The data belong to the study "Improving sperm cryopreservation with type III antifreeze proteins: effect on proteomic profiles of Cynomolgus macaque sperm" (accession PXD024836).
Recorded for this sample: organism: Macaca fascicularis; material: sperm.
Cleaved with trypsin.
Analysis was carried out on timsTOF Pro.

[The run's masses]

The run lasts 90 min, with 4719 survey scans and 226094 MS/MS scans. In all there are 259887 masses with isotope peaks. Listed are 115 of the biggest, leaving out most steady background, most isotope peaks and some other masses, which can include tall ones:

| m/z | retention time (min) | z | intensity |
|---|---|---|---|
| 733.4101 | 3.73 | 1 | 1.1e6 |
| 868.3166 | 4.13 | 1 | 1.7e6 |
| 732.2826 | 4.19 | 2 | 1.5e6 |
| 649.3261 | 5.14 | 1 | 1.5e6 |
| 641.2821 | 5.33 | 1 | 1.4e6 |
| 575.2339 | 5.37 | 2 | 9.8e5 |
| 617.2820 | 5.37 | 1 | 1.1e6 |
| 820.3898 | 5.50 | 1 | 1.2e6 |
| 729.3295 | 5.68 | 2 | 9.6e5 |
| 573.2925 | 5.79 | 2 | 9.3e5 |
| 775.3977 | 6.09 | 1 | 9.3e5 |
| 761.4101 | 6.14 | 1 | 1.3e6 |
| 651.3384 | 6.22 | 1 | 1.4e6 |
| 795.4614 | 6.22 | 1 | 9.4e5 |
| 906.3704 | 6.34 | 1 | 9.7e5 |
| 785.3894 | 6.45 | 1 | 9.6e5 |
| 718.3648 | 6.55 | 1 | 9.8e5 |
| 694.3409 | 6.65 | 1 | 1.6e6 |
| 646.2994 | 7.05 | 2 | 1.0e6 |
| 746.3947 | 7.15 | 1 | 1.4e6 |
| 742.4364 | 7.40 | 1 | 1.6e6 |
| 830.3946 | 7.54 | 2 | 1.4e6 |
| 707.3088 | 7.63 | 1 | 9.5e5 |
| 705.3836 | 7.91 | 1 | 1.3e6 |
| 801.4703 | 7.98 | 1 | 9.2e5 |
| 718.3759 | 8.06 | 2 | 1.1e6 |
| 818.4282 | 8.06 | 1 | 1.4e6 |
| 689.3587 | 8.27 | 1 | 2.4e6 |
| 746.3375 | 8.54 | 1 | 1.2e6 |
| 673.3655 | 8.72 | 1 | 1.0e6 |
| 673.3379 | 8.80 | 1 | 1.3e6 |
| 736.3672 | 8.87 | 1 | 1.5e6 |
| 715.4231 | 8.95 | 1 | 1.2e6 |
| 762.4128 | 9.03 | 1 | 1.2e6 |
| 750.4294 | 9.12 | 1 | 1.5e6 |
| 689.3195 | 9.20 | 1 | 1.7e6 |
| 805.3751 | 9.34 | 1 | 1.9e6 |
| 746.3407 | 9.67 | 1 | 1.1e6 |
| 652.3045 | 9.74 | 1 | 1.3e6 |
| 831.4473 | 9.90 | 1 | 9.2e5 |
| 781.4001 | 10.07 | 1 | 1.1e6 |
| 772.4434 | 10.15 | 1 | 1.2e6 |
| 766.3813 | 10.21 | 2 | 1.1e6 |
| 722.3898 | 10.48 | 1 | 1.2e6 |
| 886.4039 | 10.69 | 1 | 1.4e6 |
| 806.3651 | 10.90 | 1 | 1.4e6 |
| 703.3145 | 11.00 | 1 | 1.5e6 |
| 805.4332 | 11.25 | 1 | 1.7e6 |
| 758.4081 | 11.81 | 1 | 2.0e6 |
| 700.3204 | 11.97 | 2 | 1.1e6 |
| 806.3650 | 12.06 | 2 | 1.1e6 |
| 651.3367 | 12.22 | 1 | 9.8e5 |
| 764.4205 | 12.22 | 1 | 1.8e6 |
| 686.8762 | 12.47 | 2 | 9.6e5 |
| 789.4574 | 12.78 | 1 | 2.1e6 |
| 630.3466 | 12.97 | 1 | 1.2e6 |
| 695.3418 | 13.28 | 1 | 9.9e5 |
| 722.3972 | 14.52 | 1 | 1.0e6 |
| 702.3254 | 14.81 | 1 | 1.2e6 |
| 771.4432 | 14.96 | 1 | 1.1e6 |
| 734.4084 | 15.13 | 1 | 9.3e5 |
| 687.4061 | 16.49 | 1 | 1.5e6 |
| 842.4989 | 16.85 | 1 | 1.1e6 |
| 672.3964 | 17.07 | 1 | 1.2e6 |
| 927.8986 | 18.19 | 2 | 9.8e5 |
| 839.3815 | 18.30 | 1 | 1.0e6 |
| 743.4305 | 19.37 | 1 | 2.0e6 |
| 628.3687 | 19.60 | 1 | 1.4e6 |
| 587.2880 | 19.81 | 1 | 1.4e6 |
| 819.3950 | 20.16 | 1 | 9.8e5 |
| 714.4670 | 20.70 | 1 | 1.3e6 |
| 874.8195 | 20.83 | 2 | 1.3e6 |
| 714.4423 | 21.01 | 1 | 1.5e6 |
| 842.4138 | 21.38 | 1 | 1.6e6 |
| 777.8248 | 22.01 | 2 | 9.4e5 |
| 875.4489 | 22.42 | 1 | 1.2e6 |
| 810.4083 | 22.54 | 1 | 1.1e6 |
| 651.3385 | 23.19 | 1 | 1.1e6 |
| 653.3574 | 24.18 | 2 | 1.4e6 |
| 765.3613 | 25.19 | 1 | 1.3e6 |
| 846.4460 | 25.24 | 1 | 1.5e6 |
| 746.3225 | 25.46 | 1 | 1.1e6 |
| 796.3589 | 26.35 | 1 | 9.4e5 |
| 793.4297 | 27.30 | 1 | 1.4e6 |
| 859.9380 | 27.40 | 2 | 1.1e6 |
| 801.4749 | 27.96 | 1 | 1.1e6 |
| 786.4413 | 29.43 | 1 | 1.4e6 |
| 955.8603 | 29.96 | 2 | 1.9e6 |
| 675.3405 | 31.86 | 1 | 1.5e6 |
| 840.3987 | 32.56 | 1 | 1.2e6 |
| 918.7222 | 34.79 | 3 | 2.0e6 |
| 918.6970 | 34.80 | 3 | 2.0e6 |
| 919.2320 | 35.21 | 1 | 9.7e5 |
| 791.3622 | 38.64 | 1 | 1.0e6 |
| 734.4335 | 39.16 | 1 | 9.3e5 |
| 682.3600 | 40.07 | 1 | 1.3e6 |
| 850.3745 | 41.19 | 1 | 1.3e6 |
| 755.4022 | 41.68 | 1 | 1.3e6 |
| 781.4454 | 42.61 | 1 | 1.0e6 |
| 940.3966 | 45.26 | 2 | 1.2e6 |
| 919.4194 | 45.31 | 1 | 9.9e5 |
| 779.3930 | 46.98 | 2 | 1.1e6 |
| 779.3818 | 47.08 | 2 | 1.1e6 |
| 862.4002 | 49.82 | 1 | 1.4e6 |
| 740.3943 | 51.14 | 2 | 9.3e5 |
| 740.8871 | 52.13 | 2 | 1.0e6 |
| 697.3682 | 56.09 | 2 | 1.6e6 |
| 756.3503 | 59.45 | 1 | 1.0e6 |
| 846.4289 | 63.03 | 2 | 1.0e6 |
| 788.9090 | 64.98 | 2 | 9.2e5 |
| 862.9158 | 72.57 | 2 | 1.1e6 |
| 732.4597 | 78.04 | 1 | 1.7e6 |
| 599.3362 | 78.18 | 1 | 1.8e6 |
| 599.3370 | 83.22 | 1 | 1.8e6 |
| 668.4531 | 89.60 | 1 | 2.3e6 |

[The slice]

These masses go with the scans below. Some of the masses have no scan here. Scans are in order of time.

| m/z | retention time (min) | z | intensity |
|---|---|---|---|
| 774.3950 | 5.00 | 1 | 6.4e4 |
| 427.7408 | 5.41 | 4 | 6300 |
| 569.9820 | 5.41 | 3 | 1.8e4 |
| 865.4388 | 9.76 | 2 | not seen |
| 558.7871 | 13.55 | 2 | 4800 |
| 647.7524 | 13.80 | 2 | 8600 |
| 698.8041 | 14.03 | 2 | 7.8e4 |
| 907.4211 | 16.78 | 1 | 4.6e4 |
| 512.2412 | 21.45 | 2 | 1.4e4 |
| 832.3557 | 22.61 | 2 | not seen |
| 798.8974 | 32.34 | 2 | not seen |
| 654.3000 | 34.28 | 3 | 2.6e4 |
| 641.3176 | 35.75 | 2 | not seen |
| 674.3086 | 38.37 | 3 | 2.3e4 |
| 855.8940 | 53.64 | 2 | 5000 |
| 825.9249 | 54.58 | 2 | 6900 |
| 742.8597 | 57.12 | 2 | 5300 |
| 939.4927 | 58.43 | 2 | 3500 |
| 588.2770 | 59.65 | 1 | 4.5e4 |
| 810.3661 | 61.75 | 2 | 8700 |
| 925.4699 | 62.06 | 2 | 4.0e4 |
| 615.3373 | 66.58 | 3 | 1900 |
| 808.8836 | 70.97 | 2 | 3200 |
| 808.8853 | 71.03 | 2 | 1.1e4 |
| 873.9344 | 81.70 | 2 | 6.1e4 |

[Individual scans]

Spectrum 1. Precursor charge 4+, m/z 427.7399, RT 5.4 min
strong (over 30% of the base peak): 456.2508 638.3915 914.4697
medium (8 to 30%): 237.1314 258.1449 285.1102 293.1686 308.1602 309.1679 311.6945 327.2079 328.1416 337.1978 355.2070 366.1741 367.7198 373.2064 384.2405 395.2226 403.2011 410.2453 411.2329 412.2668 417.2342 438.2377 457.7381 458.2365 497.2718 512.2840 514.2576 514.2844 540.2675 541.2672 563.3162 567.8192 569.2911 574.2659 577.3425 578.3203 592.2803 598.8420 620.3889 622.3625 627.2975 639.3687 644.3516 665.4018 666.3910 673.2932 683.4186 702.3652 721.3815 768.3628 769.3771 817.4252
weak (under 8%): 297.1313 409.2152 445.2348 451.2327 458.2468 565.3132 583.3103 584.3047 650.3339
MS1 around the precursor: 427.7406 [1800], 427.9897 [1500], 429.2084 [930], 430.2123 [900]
Annotation:
512.2840 y4
583.3103 y5 +A
817.4252 y7 +PH
409.2152 y7++
914.4697 y8 +P
457.7381 y8++
578.3203 y10++ +IK
355.2070 b3 +RPT
456.2508 b4 +T
666.3910 b6 +PI
563.3162 b10++
598.8420 b11++ +A
258.1449 y2-H2O
565.3132 y5-H2O
702.3652 y6-H2O
237.1314 b2-NH3
337.1978 b3-H2O
438.2377 b4-H2O
327.2079 a3
638.3915 a6
366.1741 int(HVE)
Peptide: RPTTPIKPPHAHVEK, probability 99%

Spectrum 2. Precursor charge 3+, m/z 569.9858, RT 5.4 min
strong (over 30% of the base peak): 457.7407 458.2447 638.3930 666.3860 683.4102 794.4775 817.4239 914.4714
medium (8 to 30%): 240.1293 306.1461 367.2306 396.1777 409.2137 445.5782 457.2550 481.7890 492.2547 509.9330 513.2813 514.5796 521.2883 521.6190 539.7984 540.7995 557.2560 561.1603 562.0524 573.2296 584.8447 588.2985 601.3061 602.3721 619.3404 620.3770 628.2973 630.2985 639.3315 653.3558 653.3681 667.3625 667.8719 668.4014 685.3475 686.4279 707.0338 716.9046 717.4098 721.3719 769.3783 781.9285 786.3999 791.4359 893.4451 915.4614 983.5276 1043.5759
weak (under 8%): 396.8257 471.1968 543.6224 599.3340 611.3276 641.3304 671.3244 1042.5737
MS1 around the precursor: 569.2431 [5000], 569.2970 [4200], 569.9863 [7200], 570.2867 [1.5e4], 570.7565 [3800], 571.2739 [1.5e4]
The same neutral mass as scan 1, at another charge and at about the same time. Shared peaks include that scan's b6, y7, y7++, y8 and y8++.
Annotation:
817.4239 y7
409.2137 y7++
914.4714 y8 +P
457.7407 y8++
1042.5737 y9 +K
666.3860 b6
794.4775 b7 +K
667.3625 b12++
716.9046 b13++ +V
513.2813 y9-NH3++
638.3930 a6
639.3315 int(PPHAHV)
1043.5759 y9 isotope
Peptide: RPTTPIKPPHAHVEK, probability 90%

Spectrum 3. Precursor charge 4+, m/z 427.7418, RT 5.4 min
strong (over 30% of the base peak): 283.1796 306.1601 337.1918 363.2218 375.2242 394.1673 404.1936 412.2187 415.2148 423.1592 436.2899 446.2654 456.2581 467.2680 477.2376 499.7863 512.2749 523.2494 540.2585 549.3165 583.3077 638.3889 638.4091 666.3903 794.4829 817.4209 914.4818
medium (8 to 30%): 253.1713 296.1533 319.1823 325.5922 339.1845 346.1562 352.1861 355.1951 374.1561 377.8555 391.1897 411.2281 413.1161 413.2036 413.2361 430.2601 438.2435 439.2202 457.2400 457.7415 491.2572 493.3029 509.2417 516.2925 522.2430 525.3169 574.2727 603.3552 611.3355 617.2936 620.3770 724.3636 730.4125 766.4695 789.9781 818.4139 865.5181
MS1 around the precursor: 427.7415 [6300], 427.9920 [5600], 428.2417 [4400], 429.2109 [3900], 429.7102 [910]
Same neutral mass as scan 2, at another charge and at about the same time. Recurring here: scan 2's b6, b7, y7, y8 and y8++.
Annotation:
375.2242 y3 +VEK
512.2749 y4 +H
583.3077 y5 +A
817.4209 y7 +PH
914.4818 y8 +P
457.7415 y8++
456.2581 b4
666.3903 b6 +PI
794.4829 b7 +K
446.2654 b8++ +P
352.1861 y6-NH3++
337.1918 b3-H2O
438.2435 b4-H2O
439.2202 b4-NH3
413.2361 int(TTPI)
436.2899 int(PIKP)
Peptide: RPTTPIKPPHAHVEK, probability 90%

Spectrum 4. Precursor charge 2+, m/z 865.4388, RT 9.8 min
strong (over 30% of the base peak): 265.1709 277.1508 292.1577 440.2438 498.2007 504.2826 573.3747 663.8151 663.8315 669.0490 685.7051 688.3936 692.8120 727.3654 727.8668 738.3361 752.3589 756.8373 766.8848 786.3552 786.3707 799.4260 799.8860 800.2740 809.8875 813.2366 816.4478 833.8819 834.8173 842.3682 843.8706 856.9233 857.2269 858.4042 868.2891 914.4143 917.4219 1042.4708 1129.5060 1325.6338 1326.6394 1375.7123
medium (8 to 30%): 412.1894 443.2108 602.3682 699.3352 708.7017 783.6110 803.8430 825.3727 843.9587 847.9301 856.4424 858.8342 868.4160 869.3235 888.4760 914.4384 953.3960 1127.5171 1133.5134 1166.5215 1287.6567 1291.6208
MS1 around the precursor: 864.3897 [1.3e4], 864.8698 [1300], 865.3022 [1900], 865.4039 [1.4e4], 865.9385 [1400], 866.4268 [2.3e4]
Annotation:
443.2108 y4
699.3352 y6 +QQ
786.3707 y7 +S
914.4384 y9 +AG
1042.4708 y10 +Q
1129.5060 y11 +S
1325.6338 y13 +PV
727.3654 y14++ +K
277.1508 b2 +IY
688.3936 b6
816.4478 b7 +Q
1287.6567 b12
799.8860 b15++ +SSH
825.3727 y8-H2O
799.4260 b7-NH3
856.4424 parent-H2O++
856.9233 parent-NH3++
727.8668 y14++ isotope
1326.6394 y13 isotope
Peptide: IYKPVSQAGSQQSSHL, probability 99%

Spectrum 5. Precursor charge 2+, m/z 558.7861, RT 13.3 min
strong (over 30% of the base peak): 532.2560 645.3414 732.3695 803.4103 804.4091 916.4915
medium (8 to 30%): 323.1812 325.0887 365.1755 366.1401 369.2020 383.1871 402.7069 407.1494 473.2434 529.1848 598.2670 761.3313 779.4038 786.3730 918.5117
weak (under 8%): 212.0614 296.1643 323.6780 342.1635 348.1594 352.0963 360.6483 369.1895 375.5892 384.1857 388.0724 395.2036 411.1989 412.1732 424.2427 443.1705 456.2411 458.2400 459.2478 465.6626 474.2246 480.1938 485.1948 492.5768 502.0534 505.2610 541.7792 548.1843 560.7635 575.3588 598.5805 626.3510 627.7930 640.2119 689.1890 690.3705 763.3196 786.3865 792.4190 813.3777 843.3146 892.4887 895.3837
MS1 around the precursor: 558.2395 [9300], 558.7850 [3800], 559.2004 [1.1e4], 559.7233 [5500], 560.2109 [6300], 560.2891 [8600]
Annotation:
369.2020 y3 +HGR
532.2560 y4 +Y
645.3414 y5 +L
323.1812 y5++
732.3695 y6 +S
803.4103 y7 +A
916.4915 y8 +L
786.3865 y7-NH3
296.1643 b3-H2O
804.4091 y7 isotope
Peptide: AELASLYHGR, probability 99%

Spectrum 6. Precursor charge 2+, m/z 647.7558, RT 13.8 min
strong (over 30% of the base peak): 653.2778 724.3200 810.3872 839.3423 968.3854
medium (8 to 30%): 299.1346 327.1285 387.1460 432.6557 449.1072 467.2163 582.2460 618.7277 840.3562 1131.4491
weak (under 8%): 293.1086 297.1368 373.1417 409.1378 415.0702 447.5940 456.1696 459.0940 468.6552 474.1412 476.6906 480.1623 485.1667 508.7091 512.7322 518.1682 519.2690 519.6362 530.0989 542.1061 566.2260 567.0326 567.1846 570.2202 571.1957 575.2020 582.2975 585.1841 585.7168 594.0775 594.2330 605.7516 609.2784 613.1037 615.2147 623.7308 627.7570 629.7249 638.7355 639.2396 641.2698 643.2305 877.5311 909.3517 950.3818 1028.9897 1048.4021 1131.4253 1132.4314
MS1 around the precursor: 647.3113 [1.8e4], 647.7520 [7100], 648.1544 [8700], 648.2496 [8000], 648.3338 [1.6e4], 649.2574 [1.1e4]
Annotation:
467.2163 y3 +EYR
582.2460 y4 +D
653.2778 y5 +A
724.3200 y6 +A
839.3423 y7 +D
968.3854 y8 +E
1131.4491 y9 +Y
566.2260 y9++
327.1285 b2 +YY
456.1696 b3 +E
571.1957 b4 +D
950.3818 y8-H2O
299.1346 a2
639.2396 parent-NH3++
293.1086 int(YE)
387.1460 int(EDAA)
Peptide: YYEDAADEYR, probability 99%

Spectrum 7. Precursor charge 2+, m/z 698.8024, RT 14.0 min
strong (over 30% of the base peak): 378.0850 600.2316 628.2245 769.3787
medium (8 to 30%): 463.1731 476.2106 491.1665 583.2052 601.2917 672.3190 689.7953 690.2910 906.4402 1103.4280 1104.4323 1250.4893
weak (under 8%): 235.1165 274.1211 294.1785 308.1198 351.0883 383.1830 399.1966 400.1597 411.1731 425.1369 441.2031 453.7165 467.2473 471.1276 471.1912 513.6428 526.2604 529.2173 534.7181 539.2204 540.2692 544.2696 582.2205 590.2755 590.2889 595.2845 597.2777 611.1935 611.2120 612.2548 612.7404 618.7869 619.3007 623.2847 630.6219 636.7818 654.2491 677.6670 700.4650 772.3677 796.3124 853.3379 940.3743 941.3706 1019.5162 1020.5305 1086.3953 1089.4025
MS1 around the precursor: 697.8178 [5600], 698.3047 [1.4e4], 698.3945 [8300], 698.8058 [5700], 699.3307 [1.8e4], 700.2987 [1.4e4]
Annotation:
294.1785 y2 +FK
544.2696 y4 +SY
601.2917 y5 +G
672.3190 y6 +A
769.3787 y7 +P
906.4402 y8 +H
453.7165 y8++
1019.5162 y9 +L
590.2755 y10++ +C[+57.0215]
618.7869 y11++ +G
378.0850 b3 +C[+57.0215]GC[+57.0215]
491.1665 b4 +L
628.2245 b5 +H
796.3124 b7 +PA
853.3379 b8 +G
940.3743 b9 +S
1103.4280 b10 +Y
1250.4893 b11 +F
526.2604 y4-H2O
463.1731 a4
600.2316 a5
689.7953 parent-H2O++
690.2910 parent-NH3++
235.1165 int(HP)
274.1211 int(C[+57.0215]L)
308.1198 int(GSY)
411.1731 int(C[+57.0215]LH)
476.2106 int(PAGSY)
1104.4323 b10 isotope
Peptide: C[+57.0215]GC[+57.0215]LHPAGSYFK, probability 99%

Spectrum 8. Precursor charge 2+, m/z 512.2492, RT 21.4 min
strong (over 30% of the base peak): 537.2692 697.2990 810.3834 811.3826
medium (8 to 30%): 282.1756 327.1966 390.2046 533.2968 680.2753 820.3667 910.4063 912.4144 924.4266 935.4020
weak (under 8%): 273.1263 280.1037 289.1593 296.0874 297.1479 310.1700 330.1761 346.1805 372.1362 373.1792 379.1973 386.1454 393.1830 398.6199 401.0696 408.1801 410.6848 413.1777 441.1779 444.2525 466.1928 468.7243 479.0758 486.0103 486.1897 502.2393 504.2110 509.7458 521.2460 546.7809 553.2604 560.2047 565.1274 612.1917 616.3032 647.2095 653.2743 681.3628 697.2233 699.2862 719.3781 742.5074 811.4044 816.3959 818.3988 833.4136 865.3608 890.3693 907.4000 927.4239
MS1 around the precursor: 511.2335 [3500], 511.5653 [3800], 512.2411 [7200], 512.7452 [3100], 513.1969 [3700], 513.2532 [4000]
Annotation:
289.1593 y2 +NR
390.2046 y3 +T
537.2692 y4 +F
697.2990 y5 +C[+57.0215]
810.3834 y6 +L
924.4266 y7 +N
327.1966 b3 +VNL
373.1792 y3-NH3
680.2753 y5-NH3
907.4000 y7-NH3
310.1700 b3-NH3
Peptide: VNLC[+57.0215]FTNR, probability 99%

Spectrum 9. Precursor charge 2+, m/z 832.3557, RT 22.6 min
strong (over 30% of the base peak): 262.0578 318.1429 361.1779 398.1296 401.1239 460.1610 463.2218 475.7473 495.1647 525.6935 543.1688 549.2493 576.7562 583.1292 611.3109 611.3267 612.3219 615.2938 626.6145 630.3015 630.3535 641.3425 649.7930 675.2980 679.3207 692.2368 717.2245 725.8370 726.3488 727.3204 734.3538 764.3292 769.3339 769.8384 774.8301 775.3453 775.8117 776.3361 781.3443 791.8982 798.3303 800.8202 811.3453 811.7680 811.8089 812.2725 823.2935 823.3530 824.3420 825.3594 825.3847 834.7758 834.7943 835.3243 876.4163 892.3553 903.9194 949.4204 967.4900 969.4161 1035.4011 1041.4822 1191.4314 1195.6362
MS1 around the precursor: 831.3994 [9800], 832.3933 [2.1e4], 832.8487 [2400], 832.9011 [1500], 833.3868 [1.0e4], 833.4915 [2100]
Annotation:
361.1779 y3 +ADR
611.3267 y5 +HL
726.3488 y6 +D
967.4900 y8 +QI
649.7930 y11++ +ESD
774.8301 y13++ +YS
495.1647 b4
576.7562 y10-NH3++
1035.4011 b9-H2O
823.3530 parent-H2O++
Peptide: DYSESDQIDHLADR, probability 70%

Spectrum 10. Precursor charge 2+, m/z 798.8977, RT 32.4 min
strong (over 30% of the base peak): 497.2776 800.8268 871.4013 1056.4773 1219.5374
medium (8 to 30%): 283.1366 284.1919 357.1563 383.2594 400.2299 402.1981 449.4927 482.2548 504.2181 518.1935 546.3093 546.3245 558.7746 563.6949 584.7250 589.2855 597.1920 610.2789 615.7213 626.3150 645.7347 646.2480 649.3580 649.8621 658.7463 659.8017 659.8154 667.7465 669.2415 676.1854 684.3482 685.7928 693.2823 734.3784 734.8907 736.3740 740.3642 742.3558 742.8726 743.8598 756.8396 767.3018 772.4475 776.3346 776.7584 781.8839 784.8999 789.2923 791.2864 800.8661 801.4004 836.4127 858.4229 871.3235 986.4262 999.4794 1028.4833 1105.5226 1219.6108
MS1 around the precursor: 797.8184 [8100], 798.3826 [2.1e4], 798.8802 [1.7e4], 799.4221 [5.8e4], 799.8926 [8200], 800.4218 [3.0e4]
Annotation: -
Peptide: not identified

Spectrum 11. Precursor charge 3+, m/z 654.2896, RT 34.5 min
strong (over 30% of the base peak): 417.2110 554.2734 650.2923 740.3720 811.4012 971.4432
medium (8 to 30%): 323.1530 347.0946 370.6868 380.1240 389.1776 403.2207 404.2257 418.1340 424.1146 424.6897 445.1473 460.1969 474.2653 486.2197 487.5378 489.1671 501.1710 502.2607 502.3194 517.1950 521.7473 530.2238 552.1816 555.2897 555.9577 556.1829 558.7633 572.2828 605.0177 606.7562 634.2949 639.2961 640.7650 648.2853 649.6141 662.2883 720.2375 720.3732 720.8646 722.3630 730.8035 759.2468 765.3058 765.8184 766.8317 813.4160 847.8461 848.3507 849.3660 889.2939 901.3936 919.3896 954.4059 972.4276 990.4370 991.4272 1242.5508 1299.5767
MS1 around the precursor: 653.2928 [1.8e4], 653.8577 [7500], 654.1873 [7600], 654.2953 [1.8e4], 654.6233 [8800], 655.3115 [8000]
Annotation:
417.2110 y4
554.2734 y5 +H
740.3720 y7 +SV
370.6868 y7++
811.4012 y8 +A
971.4432 y9 +C[+57.0215]
486.2197 y9++
521.7473 y10++ +A
1242.5508 y12 +EA
1299.5767 y13 +G
650.2923 y13++
765.8184 y15++ +AC[+57.0215]
502.2607 b5
662.2883 b6 +C[+57.0215]
848.3507 b8 +GE
919.3896 b9 +A
990.4370 b10 +A
722.3630 y7-H2O
954.4059 y9-NH3
901.3936 b9-H2O
972.4276 b10-H2O
474.2653 a5
634.2949 a6
648.2853 parent-H2O+++
418.1340 int(AC[+57.0215]GE)
Peptide: PGLYAC[+57.0215]GEAAC[+57.0215]ASVHGANR, probability 99%

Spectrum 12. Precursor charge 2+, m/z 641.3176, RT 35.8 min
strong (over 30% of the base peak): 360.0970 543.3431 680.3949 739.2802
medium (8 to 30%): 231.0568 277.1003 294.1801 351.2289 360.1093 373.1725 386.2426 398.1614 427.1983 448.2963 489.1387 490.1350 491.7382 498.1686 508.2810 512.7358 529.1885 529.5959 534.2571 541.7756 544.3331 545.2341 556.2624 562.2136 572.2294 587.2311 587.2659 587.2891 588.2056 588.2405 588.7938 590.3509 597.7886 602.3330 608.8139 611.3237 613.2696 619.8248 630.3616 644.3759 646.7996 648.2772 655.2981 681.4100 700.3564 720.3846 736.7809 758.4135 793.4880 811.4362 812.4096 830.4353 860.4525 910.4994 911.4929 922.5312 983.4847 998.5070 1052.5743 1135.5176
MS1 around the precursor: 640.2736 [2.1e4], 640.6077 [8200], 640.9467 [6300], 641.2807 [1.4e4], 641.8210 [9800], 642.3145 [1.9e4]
Annotation:
543.3431 y5
680.3949 y6 +H
793.4880 y7 +I
922.5312 y8 +E
231.0568 b2 +DD
360.1093 b3 +E
489.1387 b4 +E
739.2802 b6 +IH
1135.5176 b10
Peptide: DDEEIHPLSVK, probability 98%

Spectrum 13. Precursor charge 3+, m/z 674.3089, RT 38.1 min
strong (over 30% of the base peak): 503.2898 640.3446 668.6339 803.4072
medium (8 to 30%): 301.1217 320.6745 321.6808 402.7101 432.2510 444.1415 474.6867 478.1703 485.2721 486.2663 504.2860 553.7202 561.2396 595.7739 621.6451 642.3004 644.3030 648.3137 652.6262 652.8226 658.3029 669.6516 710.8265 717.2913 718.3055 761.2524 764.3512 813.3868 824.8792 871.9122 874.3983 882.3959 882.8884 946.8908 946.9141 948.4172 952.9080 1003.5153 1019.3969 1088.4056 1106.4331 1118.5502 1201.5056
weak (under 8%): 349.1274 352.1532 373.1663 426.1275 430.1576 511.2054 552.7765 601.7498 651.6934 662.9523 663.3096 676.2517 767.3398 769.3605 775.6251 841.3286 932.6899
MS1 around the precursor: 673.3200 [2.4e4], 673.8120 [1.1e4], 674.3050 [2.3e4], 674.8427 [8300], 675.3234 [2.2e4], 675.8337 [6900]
Annotation:
432.2510 y4
503.2898 y5 +A
640.3446 y6 +H
320.6745 y6++
803.4072 y7 +Y
1003.5153 y9 +SI
1118.5502 y10 +D
652.8226 y11++ +W
824.8792 y14++ +SEQ
882.3959 y15++ +D
946.9141 y16++ +E
373.1663 b3 +KED
717.2913 b6 +SEQ
485.2721 y5-H2O
486.2663 y5-NH3
644.3030 y11-NH3++
1088.4056 b9-NH3
1201.5056 b10-NH3
668.6339 parent-NH3+++
Peptide: KEDSEQWDSIYHALGSR, probability 99%

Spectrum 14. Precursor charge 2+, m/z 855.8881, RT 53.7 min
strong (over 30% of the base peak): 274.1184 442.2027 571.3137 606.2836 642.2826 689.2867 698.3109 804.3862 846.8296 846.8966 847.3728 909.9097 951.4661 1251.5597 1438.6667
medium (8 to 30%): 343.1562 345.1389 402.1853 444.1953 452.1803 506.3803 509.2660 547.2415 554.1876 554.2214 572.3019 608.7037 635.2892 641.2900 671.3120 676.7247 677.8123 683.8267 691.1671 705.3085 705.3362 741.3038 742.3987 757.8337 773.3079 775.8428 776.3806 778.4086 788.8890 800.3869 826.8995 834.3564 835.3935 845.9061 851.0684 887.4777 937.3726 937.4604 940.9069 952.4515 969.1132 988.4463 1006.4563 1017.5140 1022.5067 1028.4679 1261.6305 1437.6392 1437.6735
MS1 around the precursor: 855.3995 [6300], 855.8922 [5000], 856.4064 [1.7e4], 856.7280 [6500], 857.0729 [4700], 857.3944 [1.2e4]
Annotation:
705.3362 y6
804.3862 y7 +V
951.4661 y8 +F
1022.5067 y9 +A
1251.5597 y11 +ND
1437.6735 y13 +SV
274.1184 b2 +C[+57.0215]L
689.2867 b6
1006.4563 b9 +AFV
442.2027 b4-H2O
988.4463 b9-H2O
846.8966 parent-H2O++
847.3728 parent-NH3++
1438.6667 y13 isotope
Peptide: C[+57.0215]LSVNDAFVTGEWGR, probability 75%

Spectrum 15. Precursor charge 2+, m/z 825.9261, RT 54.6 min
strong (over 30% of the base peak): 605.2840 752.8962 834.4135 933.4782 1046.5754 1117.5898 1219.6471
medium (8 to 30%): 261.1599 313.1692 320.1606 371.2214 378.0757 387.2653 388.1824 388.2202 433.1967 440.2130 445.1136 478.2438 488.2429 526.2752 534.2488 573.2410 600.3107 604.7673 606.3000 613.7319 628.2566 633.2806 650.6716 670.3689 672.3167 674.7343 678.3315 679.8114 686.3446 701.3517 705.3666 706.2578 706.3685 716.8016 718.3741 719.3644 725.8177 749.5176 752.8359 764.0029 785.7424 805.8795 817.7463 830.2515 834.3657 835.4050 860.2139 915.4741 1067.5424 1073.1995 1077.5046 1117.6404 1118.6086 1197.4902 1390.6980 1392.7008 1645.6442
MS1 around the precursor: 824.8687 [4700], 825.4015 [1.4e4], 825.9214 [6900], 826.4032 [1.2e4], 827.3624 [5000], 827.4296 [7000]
Annotation:
478.2438 y4
705.3666 y6 +NL
834.4135 y7 +E
933.4782 y8 +V
1046.5754 y9 +L
1117.5898 y10 +A
1390.6980 y13 +GDT
261.1599 b2 +FL
433.1967 b4 +GD
534.2488 b5 +T
605.2840 b6 +A
718.3741 b7 +L
915.4741 y8-H2O
Peptide: FLGDTALVENLETTK, probability 99%

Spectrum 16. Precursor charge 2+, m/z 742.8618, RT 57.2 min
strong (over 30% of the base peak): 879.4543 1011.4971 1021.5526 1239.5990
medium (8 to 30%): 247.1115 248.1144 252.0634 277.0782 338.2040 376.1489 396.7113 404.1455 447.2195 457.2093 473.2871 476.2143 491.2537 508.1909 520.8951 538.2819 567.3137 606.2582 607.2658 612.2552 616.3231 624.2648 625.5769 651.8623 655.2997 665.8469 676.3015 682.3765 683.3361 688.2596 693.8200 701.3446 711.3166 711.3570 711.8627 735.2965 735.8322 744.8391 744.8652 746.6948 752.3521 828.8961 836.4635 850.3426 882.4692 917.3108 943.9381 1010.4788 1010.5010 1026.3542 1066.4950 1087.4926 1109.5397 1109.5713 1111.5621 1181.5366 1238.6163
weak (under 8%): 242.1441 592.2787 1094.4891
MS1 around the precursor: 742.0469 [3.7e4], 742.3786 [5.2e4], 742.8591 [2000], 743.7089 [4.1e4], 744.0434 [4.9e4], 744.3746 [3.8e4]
Annotation:
538.2819 y4
879.4543 y7 +PLM
1010.5010 y8 +M
1109.5713 y9 +V
1238.6163 y10 +E
247.1115 b2 +VM[+15.9949]
376.1489 b3 +E
606.2582 b5 +VM
457.2093 b4-H2O
Peptide: VM[+15.9949]EVMPLMYDLK, probability 90%

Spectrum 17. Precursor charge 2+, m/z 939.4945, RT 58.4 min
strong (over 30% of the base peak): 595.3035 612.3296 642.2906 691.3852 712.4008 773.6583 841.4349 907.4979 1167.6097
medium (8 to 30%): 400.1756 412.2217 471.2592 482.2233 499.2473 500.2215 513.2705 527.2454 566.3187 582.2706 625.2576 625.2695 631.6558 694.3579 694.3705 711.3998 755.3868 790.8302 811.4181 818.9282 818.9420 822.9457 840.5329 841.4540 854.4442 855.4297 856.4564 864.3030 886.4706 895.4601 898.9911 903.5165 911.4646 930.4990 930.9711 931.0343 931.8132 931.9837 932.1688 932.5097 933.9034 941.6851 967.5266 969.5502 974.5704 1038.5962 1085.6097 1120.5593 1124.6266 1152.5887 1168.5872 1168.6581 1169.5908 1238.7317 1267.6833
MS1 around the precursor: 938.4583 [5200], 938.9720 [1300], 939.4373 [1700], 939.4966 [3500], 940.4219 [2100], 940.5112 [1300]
Annotation:
642.2906 y5
755.3868 y6 +L
854.4442 y7 +V
967.5266 y8 +I
1038.5962 y9 +A
1167.6097 y10 +E
818.9420 y14++
499.2473 b4
612.3296 b5 +L
711.3998 b6 +V
911.4646 b8 +EA
625.2695 y5-NH3
691.3852 y6-CH4SO
974.5704 y9-CH4SO
482.2233 b4-NH3
595.3035 b5-NH3
694.3705 b6-NH3
930.4990 parent-H2O++
Peptide: QIQELVEAIVLPM[+15.9949]NHK, probability 90%

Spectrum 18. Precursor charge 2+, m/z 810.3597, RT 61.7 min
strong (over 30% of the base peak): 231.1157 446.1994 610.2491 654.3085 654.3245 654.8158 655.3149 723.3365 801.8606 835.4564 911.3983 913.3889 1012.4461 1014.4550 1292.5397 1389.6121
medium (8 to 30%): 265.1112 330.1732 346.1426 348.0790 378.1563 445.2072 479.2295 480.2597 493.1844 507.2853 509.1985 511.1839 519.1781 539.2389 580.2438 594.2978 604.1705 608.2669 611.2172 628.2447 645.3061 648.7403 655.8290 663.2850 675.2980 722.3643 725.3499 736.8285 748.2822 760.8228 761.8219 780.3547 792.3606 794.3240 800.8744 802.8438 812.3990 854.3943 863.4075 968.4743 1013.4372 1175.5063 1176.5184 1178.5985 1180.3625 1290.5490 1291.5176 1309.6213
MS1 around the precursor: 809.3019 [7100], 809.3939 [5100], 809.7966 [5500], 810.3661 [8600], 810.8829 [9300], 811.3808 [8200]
Annotation:
480.2597 y3 +FWK
594.2978 y4 +N
723.3365 y5 +E
854.3943 y6 +M
911.3983 y7 +G
1012.4461 y8 +T
1175.5063 y9 +Y
1290.5490 y10 +D
1389.6121 y11 +V
760.8228 y12++ +M
231.1157 b2 +VM
445.2072 b4 +VD
608.2669 b5 +Y
801.8606 parent-NH3++
346.1426 int(MVD)
509.1985 int(MVDY)
1176.5184 y9 isotope
Peptide: VMVDYTGMENFWK, probability 99%

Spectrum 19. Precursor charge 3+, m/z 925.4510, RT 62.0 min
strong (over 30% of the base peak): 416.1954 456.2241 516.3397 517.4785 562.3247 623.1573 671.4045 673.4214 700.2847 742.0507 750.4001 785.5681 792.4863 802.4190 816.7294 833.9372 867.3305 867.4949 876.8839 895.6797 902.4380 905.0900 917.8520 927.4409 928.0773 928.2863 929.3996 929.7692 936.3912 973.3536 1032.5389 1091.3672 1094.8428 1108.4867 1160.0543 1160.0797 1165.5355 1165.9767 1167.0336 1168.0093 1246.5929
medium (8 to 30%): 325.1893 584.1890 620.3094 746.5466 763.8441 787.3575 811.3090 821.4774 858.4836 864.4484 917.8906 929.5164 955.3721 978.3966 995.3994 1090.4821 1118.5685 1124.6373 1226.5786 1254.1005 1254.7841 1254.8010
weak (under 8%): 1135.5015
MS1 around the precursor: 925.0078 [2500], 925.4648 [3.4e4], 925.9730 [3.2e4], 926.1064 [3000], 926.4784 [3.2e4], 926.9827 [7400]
Annotation:
562.3247 y10++
833.9372 y14++
1160.0797 y20++
1254.1005 y22++ +GM
325.1893 b4
456.2241 b5 +M
995.3994 b10
1108.4867 b11 +I
1090.4821 b11-H2O
Peptide: APVGMSSDSYIWDLENPNKPELALK, probability 75%

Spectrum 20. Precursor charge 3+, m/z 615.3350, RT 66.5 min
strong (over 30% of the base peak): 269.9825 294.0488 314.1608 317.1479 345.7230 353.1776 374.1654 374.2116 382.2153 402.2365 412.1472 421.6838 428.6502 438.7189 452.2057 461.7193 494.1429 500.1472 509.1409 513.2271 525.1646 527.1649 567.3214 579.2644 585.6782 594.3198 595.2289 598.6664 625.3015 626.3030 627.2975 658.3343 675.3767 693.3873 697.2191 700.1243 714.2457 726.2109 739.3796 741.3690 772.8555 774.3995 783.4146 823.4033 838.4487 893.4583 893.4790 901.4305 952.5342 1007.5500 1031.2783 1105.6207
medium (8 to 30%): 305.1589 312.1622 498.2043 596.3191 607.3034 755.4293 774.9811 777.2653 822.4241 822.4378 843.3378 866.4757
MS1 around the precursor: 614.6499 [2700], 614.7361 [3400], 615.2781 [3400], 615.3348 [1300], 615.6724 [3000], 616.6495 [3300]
Annotation:
626.3030 y5
739.3796 y6 +L
838.4487 y7 +V
594.3198 b5
693.3873 b6 +V
822.4378 b7 +E
893.4790 b8 +A
1105.6207 b10 +IV
567.3214 y10-H2O++
353.1776 b3-NH3
675.3767 b6-H2O
Peptide: QIQE[-18.0106]LVEAIVLPMNHK, probability 20%; else QIQELVE[-18.0106]AIVLPMNHK, probability 15%
The peaks do not settle the modification site.

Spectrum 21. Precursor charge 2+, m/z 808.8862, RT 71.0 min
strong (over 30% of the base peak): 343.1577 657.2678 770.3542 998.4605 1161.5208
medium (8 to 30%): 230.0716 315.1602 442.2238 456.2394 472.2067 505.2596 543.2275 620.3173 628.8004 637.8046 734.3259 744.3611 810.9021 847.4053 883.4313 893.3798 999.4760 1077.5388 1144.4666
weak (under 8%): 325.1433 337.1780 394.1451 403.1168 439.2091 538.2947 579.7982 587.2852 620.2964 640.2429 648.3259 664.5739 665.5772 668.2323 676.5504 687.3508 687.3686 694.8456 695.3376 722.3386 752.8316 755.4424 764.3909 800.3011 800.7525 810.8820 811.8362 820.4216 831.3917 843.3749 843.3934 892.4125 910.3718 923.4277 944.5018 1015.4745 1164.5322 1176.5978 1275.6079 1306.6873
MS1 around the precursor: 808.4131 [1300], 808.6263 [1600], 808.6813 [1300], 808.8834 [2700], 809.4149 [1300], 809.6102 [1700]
Annotation:
543.2275 y4
657.2678 y5 +N
770.3542 y6 +L
883.4313 y7 +I
442.2238 y7++
998.4605 y8 +D
1161.5208 y9 +Y
637.8046 y10++ +L
230.0716 b2 +ND
343.1577 b3 +L
456.2394 b4 +L
734.3259 b6 +YD
847.4053 b7 +I
640.2429 y5-NH3
628.8004 y10-H2O++
325.1433 b3-H2O
439.2091 b4-NH3
315.1602 a3
505.2596 int(DLLY)
Peptide: NDLLYDILNC[+57.0215]QVH, probability 99%

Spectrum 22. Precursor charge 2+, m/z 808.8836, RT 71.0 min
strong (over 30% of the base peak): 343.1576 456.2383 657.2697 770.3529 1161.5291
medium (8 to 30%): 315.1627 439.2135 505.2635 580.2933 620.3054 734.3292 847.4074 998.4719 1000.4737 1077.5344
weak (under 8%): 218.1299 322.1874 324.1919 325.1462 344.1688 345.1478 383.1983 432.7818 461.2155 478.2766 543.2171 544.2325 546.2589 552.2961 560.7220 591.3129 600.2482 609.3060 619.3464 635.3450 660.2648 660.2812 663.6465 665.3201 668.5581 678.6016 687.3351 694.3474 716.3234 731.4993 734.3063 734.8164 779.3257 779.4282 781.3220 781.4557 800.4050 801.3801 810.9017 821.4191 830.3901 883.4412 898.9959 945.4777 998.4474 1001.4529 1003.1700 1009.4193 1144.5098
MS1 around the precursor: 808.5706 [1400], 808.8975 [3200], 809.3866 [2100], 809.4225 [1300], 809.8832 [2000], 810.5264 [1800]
The same precursor as scan 21 and at about the same time. Shared peaks include scan 21's b4, b6, b7, y5, y6, y7, y8 and y9.
Annotation:
383.1983 y3 +QVH
657.2697 y5 +NC[+57.0215]
770.3529 y6 +L
883.4412 y7 +I
998.4719 y8 +D
1161.5291 y9 +Y
694.3474 y11++ +LL
343.1576 b3 +NDL
456.2383 b4 +L
734.3292 b6 +YD
847.4074 b7 +I
1144.5098 y9-NH3
325.1462 b3-H2O
439.2135 b4-NH3
716.3234 b6-H2O
830.3901 b7-NH3
315.1627 a3
505.2635 int(DLLY)
Peptide: NDLLYDILNC[+57.0215]QVH, probability 99%

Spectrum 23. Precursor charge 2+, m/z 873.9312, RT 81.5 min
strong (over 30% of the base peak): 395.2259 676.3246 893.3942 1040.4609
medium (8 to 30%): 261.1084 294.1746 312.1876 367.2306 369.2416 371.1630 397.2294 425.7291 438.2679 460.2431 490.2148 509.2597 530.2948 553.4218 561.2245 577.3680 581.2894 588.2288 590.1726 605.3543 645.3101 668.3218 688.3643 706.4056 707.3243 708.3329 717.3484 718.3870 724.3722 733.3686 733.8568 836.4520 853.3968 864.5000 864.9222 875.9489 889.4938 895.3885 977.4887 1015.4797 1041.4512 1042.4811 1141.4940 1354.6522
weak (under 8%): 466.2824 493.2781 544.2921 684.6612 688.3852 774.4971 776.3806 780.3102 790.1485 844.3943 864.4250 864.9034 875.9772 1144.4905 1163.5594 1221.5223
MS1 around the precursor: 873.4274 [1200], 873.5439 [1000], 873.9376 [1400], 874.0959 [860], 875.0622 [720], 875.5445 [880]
Annotation: -
Peptide: not identified

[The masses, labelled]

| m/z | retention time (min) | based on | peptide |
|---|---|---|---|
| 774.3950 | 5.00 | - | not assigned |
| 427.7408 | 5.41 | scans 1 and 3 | RPTTPIKPPHAHVEK |
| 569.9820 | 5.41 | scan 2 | RPTTPIKPPHAHVEK |
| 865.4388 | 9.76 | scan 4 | IYKPVSQAGSQQSSHL |
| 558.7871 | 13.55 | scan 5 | AELASLYHGR |
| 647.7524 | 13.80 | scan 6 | YYEDAADEYR |
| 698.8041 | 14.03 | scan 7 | C[+57.0215]GC[+57.0215]LHPAGSYFK |
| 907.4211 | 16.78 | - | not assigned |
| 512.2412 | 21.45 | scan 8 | VNLC[+57.0215]FTNR |
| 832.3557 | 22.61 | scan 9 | DYSESDQIDHLADR (uncertain) |
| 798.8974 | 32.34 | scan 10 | not assigned |
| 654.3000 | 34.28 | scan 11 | PGLYAC[+57.0215]GEAAC[+57.0215]ASVHGANR |
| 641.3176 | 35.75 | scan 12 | DDEEIHPLSVK |
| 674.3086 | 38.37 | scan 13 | KEDSEQWDSIYHALGSR |
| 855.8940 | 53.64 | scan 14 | C[+57.0215]LSVNDAFVTGEWGR (uncertain) |
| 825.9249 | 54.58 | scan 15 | FLGDTALVENLETTK |
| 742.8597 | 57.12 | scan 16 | VM[+15.9949]EVMPLMYDLK |
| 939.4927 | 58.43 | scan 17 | QIQELVEAIVLPM[+15.9949]NHK |
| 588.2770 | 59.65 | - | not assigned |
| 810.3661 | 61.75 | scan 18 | VMVDYTGMENFWK |
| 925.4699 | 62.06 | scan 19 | APVGMSSDSYIWDLENPNKPELALK (uncertain) |
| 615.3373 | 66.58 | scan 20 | QIQE[-18.0106]LVEAIVLPMNHK (only a guess) |
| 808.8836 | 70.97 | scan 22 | NDLLYDILNC[+57.0215]QVH |
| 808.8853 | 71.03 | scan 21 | NDLLYDILNC[+57.0215]QVH |
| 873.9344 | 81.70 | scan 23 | not assigned |